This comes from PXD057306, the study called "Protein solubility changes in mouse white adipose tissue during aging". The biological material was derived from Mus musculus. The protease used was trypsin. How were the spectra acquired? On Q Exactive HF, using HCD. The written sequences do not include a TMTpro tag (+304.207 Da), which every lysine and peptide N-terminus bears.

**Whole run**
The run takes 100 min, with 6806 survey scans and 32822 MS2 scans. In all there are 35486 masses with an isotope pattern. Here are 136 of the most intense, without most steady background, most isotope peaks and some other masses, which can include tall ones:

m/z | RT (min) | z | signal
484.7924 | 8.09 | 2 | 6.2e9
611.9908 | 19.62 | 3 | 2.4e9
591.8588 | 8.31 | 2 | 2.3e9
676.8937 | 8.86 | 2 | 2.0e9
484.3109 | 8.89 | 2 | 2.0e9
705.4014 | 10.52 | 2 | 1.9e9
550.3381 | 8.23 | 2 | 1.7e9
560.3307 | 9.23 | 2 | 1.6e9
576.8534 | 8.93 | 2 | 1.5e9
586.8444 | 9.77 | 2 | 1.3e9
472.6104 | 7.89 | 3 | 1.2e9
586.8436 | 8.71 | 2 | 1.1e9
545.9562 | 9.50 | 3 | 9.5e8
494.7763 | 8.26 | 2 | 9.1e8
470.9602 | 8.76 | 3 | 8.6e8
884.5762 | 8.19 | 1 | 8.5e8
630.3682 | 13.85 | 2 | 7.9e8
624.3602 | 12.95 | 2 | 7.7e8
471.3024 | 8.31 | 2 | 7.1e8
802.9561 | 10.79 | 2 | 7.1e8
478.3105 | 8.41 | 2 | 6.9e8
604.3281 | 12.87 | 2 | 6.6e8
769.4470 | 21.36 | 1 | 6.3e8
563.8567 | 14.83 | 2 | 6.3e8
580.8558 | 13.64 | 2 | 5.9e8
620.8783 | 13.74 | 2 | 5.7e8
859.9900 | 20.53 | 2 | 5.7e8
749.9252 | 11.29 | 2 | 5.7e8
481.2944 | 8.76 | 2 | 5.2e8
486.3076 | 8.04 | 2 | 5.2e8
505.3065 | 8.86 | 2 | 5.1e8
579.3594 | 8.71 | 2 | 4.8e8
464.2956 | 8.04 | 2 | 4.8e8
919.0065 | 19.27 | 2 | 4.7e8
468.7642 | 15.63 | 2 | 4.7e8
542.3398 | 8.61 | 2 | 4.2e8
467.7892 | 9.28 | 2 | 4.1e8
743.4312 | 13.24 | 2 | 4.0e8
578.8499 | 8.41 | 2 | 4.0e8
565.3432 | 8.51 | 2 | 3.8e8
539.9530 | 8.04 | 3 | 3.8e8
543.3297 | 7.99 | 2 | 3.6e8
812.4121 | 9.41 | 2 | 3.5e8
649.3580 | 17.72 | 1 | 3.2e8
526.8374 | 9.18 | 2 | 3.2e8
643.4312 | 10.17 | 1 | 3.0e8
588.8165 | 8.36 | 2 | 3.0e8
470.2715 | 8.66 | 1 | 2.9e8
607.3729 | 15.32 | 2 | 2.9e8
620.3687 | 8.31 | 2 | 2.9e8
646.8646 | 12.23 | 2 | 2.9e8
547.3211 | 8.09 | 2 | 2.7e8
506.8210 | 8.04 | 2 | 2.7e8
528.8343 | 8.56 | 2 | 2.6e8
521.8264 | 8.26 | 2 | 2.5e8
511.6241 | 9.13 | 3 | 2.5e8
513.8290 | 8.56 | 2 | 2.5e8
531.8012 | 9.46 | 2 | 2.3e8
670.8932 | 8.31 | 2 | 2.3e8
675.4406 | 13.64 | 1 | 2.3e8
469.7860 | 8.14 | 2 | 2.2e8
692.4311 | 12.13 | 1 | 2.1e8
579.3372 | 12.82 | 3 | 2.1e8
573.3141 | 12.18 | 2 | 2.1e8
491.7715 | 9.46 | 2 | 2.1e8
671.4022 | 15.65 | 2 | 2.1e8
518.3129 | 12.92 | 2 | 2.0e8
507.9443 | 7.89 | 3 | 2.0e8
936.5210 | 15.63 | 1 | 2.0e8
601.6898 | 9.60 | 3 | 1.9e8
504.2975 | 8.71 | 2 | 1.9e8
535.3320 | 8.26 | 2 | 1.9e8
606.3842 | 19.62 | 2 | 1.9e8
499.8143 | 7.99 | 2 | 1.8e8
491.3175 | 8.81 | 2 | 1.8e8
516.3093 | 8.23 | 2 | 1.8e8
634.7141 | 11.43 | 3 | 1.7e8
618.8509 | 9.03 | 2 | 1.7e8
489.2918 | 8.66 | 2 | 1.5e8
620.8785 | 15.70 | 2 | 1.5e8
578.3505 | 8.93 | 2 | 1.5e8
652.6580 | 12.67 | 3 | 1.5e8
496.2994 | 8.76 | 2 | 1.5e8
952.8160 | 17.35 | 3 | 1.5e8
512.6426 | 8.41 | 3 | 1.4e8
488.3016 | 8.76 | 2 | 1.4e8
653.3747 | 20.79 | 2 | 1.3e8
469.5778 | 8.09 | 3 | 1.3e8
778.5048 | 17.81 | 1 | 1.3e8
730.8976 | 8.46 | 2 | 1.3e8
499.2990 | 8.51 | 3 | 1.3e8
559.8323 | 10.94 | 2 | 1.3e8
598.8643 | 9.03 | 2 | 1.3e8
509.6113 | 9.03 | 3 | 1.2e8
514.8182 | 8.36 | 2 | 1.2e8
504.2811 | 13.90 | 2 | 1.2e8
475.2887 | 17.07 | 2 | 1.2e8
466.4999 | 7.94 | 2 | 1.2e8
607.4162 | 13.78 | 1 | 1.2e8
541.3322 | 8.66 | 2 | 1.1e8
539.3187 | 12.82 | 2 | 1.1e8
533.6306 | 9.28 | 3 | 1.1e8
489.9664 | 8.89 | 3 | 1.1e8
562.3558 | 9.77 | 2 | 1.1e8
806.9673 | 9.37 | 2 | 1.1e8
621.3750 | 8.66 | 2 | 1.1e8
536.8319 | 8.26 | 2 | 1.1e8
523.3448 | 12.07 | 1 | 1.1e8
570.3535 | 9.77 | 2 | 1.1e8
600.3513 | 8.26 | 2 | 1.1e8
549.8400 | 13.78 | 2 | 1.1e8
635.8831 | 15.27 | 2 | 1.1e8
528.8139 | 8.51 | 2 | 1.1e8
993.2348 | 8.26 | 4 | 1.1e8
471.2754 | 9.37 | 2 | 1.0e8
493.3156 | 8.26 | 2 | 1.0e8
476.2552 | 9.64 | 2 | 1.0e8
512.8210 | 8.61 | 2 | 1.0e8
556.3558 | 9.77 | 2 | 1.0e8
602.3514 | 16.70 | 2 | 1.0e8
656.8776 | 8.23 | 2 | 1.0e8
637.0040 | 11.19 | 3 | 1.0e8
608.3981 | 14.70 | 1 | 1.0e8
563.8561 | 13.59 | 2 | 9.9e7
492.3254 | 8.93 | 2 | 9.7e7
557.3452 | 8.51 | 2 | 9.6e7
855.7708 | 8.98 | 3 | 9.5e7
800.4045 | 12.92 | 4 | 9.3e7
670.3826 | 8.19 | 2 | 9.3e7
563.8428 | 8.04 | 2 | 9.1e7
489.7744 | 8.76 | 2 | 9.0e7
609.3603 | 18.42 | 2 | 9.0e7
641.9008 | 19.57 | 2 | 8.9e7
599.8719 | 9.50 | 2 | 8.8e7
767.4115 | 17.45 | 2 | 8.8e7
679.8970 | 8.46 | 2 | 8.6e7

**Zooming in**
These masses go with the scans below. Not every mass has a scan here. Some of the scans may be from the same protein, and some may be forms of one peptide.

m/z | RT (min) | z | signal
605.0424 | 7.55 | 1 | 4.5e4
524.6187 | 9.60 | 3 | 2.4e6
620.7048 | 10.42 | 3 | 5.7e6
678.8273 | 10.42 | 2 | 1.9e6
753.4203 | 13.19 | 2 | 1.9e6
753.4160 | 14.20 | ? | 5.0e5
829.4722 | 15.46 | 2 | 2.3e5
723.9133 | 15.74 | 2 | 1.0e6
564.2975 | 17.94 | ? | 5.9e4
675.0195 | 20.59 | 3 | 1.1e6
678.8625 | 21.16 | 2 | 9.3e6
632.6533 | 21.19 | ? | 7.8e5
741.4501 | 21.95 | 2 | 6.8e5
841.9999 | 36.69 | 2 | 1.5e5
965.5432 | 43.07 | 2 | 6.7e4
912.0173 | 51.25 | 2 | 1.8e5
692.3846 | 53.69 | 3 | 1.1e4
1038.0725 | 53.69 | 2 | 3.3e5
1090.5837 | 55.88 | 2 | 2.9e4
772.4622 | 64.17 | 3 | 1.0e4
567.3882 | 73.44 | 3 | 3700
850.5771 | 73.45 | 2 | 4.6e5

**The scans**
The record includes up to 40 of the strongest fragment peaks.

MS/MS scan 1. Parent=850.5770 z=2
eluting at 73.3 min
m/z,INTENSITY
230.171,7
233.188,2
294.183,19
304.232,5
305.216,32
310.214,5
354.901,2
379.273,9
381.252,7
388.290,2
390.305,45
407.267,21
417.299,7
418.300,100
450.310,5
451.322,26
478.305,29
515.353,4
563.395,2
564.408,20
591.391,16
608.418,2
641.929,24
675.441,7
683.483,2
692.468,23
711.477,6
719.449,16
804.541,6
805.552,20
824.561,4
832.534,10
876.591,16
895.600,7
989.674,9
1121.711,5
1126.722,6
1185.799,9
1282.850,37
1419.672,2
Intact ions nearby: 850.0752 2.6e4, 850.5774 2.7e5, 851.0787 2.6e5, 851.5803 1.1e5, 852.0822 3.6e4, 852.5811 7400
Likeliest peptide: LPPVLAIQLK
Certainty: confident
From: Ubiquitin carboxyl-terminal hydrolase 9X (Usp9x, P70398)
Assignments: 294.18 [internal PPV]; 305.22 [intact tag]; 310.21 [internal PVL]; 381.25 [internal PVLA]; 390.31 [a1]; 407.27 [internal PPVL]; 418.30 [b1]; 451.32 [y1]; 478.31 [internal PPVLA]; 515.35 [b2]; 564.41 [y2]; 591.39 [internal PPVLAI]; 641.93 [y9^2+]; 675.44 [y3-NH3]; 683.48 [a4]; 692.47 [y3]; 711.48 [b4]; 805.55 [y4]; 824.56 [b5]; 876.59 [y5]; 895.60 [b6]; 989.67 [y6]; 1185.80 [y8]; 1282.85 [y9]

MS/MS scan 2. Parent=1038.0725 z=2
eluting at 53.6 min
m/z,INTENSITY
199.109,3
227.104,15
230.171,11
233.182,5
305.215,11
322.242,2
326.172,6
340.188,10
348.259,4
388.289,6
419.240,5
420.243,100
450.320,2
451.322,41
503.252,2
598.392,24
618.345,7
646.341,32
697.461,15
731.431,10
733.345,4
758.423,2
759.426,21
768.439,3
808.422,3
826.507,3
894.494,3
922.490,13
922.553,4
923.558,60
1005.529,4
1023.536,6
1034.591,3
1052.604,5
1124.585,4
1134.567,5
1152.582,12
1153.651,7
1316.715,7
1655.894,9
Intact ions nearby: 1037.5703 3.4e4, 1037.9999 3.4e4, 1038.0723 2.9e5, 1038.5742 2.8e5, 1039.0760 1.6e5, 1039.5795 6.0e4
Likeliest peptide: DPEIYTEPEVFK
Certainty: confident
From: Prostacyclin synthase (Ptgis, O35074)
Assignments: 199.11 [internal PE-CO]; 227.10 [internal PE]; 305.22 [intact tag]; 326.17 [internal PEV]; 340.19 [internal PEI]; 420.24 [b1]; 451.32 [y1]; 503.25 [internal PEIY]; 598.39 [y2]; 618.35 [a3]; 646.34 [b3]; 697.46 [y3]; 731.43 [a4]; 733.35 [internal PEIYTE]; 759.43 [b4]; 826.51 [y4]; 894.49 [a5]; 922.49 [b5]; 923.56 [y5]; 1005.53 [b6-H2O]; 1023.54 [b6]; 1034.59 [y6-H2O]; 1052.60 [y6]; 1124.59 [a7]; 1134.57 [b7-H2O]; 1152.58 [b7]; 1153.65 [y7]; 1316.72 [y8]; 1655.89 [y11]

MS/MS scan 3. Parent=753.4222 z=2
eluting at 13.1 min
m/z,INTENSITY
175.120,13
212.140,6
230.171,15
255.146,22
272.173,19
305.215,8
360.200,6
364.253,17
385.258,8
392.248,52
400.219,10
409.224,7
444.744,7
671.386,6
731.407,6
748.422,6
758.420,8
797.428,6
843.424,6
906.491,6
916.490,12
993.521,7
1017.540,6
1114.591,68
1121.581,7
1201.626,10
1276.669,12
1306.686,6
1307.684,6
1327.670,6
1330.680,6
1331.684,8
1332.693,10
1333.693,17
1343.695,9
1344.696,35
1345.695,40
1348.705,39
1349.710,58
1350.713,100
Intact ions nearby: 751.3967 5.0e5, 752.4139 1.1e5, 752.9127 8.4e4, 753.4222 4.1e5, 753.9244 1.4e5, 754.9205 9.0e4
Likeliest peptide: SPTGTSASQLPR
Certainty: confident
From: Peroxisomal membrane protein 11C (Pex11g, Q6P6M5)
Assignments: 175.12 [y1]; 255.15 [y2-NH3]; 272.17 [y2]; 305.22 [intact tag]; 364.25 [a1]; 385.26 [y3]; 392.25 [b1]; 400.22 [internal ASQL]; 671.39 [y6]; 748.42 [b5]; 758.42 [y7]; 906.49 [b7]; 916.49 [y9]; 993.52 [b8]; 1017.54 [y10]; 1114.59 [y11]; 1121.58 [b9]

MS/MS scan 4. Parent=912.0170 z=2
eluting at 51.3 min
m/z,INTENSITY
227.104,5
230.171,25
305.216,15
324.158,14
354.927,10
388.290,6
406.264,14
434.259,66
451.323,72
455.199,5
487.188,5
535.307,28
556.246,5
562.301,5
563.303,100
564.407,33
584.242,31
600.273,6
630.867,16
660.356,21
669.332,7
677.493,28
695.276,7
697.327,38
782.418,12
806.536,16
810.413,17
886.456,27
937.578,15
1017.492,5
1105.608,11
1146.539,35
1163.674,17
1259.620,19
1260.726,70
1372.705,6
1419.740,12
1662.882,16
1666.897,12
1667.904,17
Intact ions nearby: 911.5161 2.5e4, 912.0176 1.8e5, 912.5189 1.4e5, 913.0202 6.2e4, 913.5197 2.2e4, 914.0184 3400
Likeliest peptide: EEPPEMELLK
Certainty: confident
From: Trafficking protein particle complex 8 (Trappc8, A0A286YCX6)
Assignments: 227.10 [internal EP]; 305.22 [intact tag]; 324.16 [internal EPP]; 406.26 [a1]; 434.26 [b1]; 451.32 [y1]; 455.20 [internal PPEM]; 487.19 [internal PEME]; 535.31 [a2]; 563.30 [b2]; 564.41 [y2]; 584.24 [internal PPEME]; 600.27 [internal PEMEL]; 630.87 [y8^2+]; 660.36 [b3]; 677.49 [y3]; 697.33 [internal PPEMEL]; 806.54 [y4]; 886.46 [b5]; 937.58 [y5]; 1017.49 [b6]; 1146.54 [b7]; 1163.67 [y7]; 1259.62 [b8]; 1260.73 [y8]; 1372.71 [b9]

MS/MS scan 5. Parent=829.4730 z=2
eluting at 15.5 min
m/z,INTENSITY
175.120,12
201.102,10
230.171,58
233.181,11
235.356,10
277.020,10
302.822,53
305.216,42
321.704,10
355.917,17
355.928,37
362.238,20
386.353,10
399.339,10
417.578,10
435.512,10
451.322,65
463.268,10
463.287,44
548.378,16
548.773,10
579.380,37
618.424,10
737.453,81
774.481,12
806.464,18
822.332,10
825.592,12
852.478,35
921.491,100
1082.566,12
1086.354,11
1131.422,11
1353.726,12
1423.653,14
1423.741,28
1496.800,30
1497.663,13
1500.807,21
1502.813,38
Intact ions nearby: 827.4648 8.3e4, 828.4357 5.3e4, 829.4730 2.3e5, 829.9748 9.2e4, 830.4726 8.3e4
Likeliest peptide: GTLTEDGTQK
Certainty: confident
From: Coagulation factor V (F5, O88783)
Assignments: 305.22 [intact tag]; 362.24 [b1]; 451.32 [y1]; 463.29 [b2]; 548.38 [a3]; 579.38 [y2]; 737.45 [y4]; 806.46 [b5]; 852.48 [y5]; 921.49 [b6]; 1082.57 [y7]

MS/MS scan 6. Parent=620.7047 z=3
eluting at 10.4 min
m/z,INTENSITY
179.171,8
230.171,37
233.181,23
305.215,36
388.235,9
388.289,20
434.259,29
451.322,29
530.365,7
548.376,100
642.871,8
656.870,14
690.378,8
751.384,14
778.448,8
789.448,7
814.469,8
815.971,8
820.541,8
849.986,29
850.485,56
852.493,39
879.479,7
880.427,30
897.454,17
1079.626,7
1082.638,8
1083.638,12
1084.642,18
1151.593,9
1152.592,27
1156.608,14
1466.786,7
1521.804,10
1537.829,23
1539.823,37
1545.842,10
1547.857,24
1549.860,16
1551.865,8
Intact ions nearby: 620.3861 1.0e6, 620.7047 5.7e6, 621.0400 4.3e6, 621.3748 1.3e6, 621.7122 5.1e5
Likeliest peptide: ESTEEKPK
Certainty: confident
From: Brain acid soluble protein 1 (Basp1, Q91XV3)
Assignments: 305.22 [intact tag]; 434.26 [b1]; 451.32 [y1]; 530.37 [y2-H2O]; 548.38 [y2]; 656.87 [b6^2+]; 751.38 [b4]; 880.43 [b5]

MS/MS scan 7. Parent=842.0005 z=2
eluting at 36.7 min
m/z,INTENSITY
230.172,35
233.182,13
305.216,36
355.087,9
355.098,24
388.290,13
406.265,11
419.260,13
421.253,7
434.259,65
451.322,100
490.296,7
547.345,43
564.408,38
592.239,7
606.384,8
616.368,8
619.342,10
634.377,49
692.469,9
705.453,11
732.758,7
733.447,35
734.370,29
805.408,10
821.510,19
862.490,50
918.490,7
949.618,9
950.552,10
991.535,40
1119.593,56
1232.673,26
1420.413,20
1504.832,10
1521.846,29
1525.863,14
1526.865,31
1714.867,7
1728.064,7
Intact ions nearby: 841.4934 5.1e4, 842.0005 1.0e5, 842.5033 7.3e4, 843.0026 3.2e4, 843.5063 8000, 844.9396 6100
Likeliest peptide: ELSVEEQIK
Certainty: confident
From: LIM domain and actin-binding protein 1 (Lima1, Q9ERG0)
Assignments: 305.22 [intact tag]; 406.27 [a1]; 434.26 [b1]; 451.32 [y1]; 547.35 [b2]; 564.41 [y2]; 606.38 [a3]; 616.37 [b3-H2O]; 634.38 [b3]; 692.47 [y3]; 705.45 [a4]; 733.45 [b4]; 821.51 [y4]; 862.49 [b5]; 950.55 [y5]; 991.54 [b6]; 1119.59 [b7]; 1232.67 [b8]

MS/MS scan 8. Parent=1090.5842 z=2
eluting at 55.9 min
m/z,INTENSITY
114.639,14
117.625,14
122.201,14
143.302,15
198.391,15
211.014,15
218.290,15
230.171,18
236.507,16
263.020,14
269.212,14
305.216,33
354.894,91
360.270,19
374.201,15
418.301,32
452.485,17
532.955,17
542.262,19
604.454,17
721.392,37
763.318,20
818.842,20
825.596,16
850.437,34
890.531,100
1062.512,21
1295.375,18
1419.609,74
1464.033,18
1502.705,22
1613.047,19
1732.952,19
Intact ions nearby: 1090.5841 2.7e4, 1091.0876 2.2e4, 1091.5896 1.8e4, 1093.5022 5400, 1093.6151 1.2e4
Likeliest peptide: LMGDEPDLDPDINK
Certainty: fairly confident
From: Ubiquitin carboxyl-terminal hydrolase 9X (Usp9x, P70398)
Assignments: 305.22 [intact tag]; 418.30 [b1]; 721.39 [b4]; 850.44 [b5]; 890.53 [y5]; 1062.51 [b7]; 1502.71 [b11]

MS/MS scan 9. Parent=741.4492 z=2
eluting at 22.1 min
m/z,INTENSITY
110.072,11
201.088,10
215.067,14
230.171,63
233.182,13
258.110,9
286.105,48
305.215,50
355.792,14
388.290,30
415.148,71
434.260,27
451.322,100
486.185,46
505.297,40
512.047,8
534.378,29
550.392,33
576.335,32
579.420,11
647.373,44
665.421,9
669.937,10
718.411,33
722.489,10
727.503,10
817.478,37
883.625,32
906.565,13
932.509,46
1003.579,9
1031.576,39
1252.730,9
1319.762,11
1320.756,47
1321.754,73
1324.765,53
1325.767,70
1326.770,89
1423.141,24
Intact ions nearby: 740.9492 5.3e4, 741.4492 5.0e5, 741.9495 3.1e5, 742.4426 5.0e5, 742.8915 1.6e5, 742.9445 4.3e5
Likeliest peptide: EAAAAVDVK
Certainty: confident
From: Disco-interacting protein 2 homolog B (Dip2b, Q3UH60)
Assignments: 305.22 [intact tag]; 434.26 [b1]; 451.32 [y1]; 505.30 [b2]; 550.39 [y2]; 576.34 [b3]; 647.37 [b4]; 665.42 [y3]; 718.41 [b5]; 817.48 [b6]; 906.57 [y6]; 932.51 [b7]; 1003.58 [a8]; 1031.58 [b8]

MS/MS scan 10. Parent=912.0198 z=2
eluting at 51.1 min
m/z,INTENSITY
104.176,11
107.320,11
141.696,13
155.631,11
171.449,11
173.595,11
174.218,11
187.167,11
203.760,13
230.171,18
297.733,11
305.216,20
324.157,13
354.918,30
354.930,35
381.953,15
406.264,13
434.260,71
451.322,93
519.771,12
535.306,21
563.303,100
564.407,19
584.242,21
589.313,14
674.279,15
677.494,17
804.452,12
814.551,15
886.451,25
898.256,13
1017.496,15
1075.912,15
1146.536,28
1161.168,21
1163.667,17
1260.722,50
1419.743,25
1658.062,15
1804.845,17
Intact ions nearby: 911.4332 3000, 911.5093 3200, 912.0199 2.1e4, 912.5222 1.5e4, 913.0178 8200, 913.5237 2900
Same precursor as scan 4 and at about the same time. Recurring here: that scan's b5, b6, b7, y1, y2, y3, y7 and y8.
Likeliest peptide: EEPPEMELLK
Certainty: confident
From: Trafficking protein particle complex 8 (Trappc8, A0A286YCX6)
Assignments: 305.22 [intact tag]; 324.16 [internal EPP]; 406.26 [a1]; 434.26 [b1]; 451.32 [y1]; 535.31 [a2]; 563.30 [b2]; 564.41 [y2]; 584.24 [internal PPEME]; 677.49 [y3]; 886.45 [b5]; 1017.50 [b6]; 1146.54 [b7]; 1163.67 [y7]; 1260.72 [y8]

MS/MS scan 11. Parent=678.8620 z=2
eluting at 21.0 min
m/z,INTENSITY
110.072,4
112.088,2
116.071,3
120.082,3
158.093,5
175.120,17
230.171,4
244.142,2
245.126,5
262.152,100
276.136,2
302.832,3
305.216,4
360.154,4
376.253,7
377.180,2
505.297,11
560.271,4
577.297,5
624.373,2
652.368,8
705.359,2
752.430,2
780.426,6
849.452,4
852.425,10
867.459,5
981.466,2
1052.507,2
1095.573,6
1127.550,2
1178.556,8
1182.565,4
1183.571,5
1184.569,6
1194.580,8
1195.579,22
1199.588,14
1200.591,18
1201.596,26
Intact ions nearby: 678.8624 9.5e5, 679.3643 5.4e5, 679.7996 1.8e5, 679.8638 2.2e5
Likeliest peptide: AEFQSLDSR
Certainty: confident
From: C-type lectin domain family 10 member A (Clec10a, P49300)
Assignments: 112.09 [immonium R-NH3]; 120.08 [immonium F]; 158.09 [y1-NH3]; 175.12 [y1]; 244.14 [y2-H2O]; 245.13 [y2-NH3]; 262.15 [y2]; 276.14 [internal FQ]; 305.22 [intact tag]; 360.15 [y3-NH3]; 376.25 [b1]; 377.18 [y3]; 505.30 [b2]; 560.27 [y5-NH3]; 577.30 [y5]; 624.37 [a3]; 652.37 [b3]; 705.36 [y6]; 752.43 [a4]; 780.43 [b4]; 849.45 [b5-H2O]; 852.43 [y7]; 867.46 [b5]; 981.47 [y8]; 1095.57 [b7]

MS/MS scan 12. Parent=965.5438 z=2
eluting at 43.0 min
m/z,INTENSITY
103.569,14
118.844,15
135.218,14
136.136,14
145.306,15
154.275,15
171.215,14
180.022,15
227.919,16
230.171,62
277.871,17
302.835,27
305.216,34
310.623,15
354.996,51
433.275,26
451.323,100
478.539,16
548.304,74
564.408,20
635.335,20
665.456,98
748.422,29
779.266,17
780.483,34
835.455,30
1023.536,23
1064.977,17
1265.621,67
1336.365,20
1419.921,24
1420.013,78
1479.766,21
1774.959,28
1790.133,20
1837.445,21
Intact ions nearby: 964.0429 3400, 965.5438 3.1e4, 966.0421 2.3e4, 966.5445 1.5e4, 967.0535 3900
Likeliest peptide: QDSLSSEVDTLK
Certainty: confident
From: Golgin subfamily A member 3 (Golga3, P55937)
Assignments: 305.22 [intact tag]; 433.28 [b1]; 451.32 [y1]; 548.30 [b2]; 564.41 [y2]; 635.34 [b3]; 665.46 [y3]; 748.42 [b4]; 780.48 [y4]; 835.46 [b5]; 1265.62 [b9]; 1479.77 [b11]

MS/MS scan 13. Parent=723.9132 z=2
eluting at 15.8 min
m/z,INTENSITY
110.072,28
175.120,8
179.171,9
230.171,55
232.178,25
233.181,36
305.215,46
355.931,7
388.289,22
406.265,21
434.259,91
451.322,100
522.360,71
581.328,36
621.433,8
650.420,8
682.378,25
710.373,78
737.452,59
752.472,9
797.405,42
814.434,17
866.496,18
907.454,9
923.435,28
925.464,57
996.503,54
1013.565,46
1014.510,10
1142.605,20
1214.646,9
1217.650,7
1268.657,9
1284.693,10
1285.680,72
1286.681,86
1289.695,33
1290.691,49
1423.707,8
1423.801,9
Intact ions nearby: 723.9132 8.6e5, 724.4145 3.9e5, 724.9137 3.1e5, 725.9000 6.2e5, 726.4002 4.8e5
Likeliest peptide: EFESQAK
Certainty: confident
From: Heterogeneous nuclear ribonucleoprotein L-like (Hnrnpll, Q921F4)
Assignments: 305.22 [intact tag]; 406.27 [a1]; 434.26 [b1]; 451.32 [y1]; 522.36 [y2]; 581.33 [b2]; 650.42 [y3]; 682.38 [a3]; 710.37 [b3]; 737.45 [y4]; 797.41 [b4]; 866.50 [y5]; 907.45 [b5-H2O]; 925.46 [b5]; 996.50 [b6]; 1013.57 [y6]

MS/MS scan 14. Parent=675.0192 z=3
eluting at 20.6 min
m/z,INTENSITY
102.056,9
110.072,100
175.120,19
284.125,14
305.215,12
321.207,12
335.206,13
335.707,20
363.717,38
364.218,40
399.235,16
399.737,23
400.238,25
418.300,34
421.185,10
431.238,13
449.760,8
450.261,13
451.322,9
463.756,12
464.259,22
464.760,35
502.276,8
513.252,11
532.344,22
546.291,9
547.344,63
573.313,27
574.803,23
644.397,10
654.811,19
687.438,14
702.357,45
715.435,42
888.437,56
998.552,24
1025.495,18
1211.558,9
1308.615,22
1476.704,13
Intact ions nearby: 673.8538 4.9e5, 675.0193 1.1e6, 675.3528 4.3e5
Likeliest peptide: LEPAPGEHWEAAGAQR
Certainty: confident
From: Dynein light chain Tctex-type 4 (Dynlt4, Q8CDY7)
Assignments: 102.06 [immonium E]; 110.07 [immonium H]; 175.12 [y1]; 284.13 [internal PGE]; 305.22 [intact tag]; 418.30 [b1]; 421.19 [internal PGEH]; 431.24 [y4]; 502.28 [y5]; 513.25 [y9^2+]; 547.34 [b2]; 573.31 [y6]; 644.40 [b3]; 654.81 [y12^2+]; 687.44 [a4]; 702.36 [y7]; 715.44 [b4]; 888.44 [y8]; 998.55 [b7]; 1025.50 [y9]; 1211.56 [y11]; 1308.62 [y12]; 1476.70 [y14]

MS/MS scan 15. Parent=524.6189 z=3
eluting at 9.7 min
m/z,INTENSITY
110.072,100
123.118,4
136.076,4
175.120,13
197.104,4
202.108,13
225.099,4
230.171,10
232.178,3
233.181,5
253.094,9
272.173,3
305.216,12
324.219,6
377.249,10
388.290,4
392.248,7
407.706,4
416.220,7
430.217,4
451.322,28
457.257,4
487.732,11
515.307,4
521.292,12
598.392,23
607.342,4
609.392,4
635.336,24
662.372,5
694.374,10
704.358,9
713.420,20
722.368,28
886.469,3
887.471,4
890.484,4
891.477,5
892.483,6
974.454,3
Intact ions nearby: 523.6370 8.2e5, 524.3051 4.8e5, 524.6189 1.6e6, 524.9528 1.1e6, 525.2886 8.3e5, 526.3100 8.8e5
Likeliest peptide: SENSHDFK
Certainty: confident
From: LIM domain and actin-binding protein 1 (Lima1, Q9ERG0)
Assignments: 110.07 [immonium H]; 197.10 [internal SH-CO]; 225.10 [internal SH]; 253.09 [internal HD]; 305.22 [intact tag]; 392.25 [b1]; 430.22 [b5^2+]; 451.32 [y1]; 487.73 [b6^2+]; 521.29 [b2]; 598.39 [y2]; 607.34 [a3]; 635.34 [b3]; 694.37 [a4]; 704.36 [b4-H2O]; 713.42 [y3]; 722.37 [b4]; 974.45 [b6]

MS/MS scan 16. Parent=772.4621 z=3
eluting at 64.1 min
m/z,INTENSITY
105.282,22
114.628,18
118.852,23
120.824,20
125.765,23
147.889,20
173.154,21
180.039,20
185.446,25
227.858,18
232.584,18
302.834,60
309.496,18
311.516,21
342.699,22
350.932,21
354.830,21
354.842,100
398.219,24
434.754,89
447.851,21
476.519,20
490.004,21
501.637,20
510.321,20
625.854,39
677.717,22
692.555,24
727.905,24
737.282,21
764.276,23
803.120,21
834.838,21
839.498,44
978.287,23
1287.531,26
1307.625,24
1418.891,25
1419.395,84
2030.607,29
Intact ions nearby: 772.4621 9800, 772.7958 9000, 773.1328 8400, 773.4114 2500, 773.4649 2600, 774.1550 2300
Likeliest peptide: QHQLGVWPLLPGSFK
Certainty: tentative
From: Coagulation factor V (F5, O88783), if the peptide is right
Assignments: 434.75 [b5^2+]; 625.85 [b8^2+]; 839.50 [y5]

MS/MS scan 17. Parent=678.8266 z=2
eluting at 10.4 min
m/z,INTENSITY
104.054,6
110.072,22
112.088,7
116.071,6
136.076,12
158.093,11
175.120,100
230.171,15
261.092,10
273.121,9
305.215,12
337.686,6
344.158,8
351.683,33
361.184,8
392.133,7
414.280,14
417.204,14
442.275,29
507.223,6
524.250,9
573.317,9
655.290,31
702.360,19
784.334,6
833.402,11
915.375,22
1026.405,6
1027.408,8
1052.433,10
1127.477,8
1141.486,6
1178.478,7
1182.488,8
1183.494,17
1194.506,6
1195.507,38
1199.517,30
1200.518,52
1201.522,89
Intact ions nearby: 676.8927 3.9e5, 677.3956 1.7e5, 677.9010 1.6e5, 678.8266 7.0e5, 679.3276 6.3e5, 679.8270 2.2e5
Likeliest peptide: HMEMYADR
Certainty: confident
From: Acetyl-CoA carboxylase 1 (Acaca, Q5SWU9)
Assignments: 104.05 [immonium M]; 110.07 [immonium H]; 112.09 [immonium R-NH3]; 136.08 [immonium Y]; 158.09 [y1-NH3]; 175.12 [y1]; 261.09 [internal ME]; 273.12 [y2-NH3]; 305.22 [intact tag]; 344.16 [y3-NH3]; 361.18 [y3]; 392.13 [internal MEM]; 414.28 [a1]; 417.20 [b4^2+]; 442.28 [b1]; 507.22 [y4-NH3]; 524.25 [y4]; 573.32 [b2]; 655.29 [y5]; 702.36 [b3]; 784.33 [y6]; 833.40 [b4]; 915.38 [y7]

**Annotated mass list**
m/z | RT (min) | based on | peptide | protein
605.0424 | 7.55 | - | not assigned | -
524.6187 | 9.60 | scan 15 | SENSHDFK | Lima1
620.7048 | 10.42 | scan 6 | ESTEEKPK | Basp1
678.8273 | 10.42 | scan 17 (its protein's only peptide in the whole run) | HMEMYADR | Acaca (rests on one peptide)
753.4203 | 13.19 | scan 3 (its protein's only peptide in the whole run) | SPTGTSASQLPR | Pex11g (rests on one peptide)
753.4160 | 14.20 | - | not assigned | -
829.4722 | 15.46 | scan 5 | GTLTEDGTQK | F5
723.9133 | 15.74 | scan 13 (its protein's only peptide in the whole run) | EFESQAK | Hnrnpll (rests on one peptide)
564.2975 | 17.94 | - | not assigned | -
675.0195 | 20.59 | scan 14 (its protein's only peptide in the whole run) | LEPAPGEHWEAAGAQR | Dynlt4 (rests on one peptide)
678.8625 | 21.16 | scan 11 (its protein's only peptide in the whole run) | AEFQSLDSR | Clec10a (rests on one peptide)
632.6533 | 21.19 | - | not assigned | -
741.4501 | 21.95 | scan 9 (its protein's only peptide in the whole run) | EAAAAVDVK | Dip2b (rests on one peptide)
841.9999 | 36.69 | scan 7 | ELSVEEQIK | Lima1
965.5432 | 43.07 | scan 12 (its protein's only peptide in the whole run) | QDSLSSEVDTLK | Golga3 (rests on one peptide)
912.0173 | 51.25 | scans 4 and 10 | EEPPEMELLK | Trappc8
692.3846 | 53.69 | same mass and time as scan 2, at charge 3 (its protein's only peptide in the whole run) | DPEIYTEPEVFK | Ptgis (rests on one peptide)
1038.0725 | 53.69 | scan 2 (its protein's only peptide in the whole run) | DPEIYTEPEVFK | Ptgis (rests on one peptide)
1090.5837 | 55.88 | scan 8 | LMGDEPDLDPDINK | Usp9x
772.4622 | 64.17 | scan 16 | QHQLGVWPLLPGSFK (uncertain) | F5, if the peptide is right
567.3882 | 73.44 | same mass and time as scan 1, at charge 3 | LPPVLAIQLK | Usp9x
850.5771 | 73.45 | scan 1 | LPPVLAIQLK | Usp9x

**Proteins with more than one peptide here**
- Scans 1 and 8: 2 peptides of Ubiquitin carboxyl-terminal hydrolase 9X (Usp9x, P70398). These scans cover residues 704-717 and 1789-1798 of its 2559 residues.
- Scans 7 and 15: 2 peptides of LIM domain and actin-binding protein 1 (Lima1, Q9ERG0). These scans cover residues 145-152 and 733-741 of its 753 residues.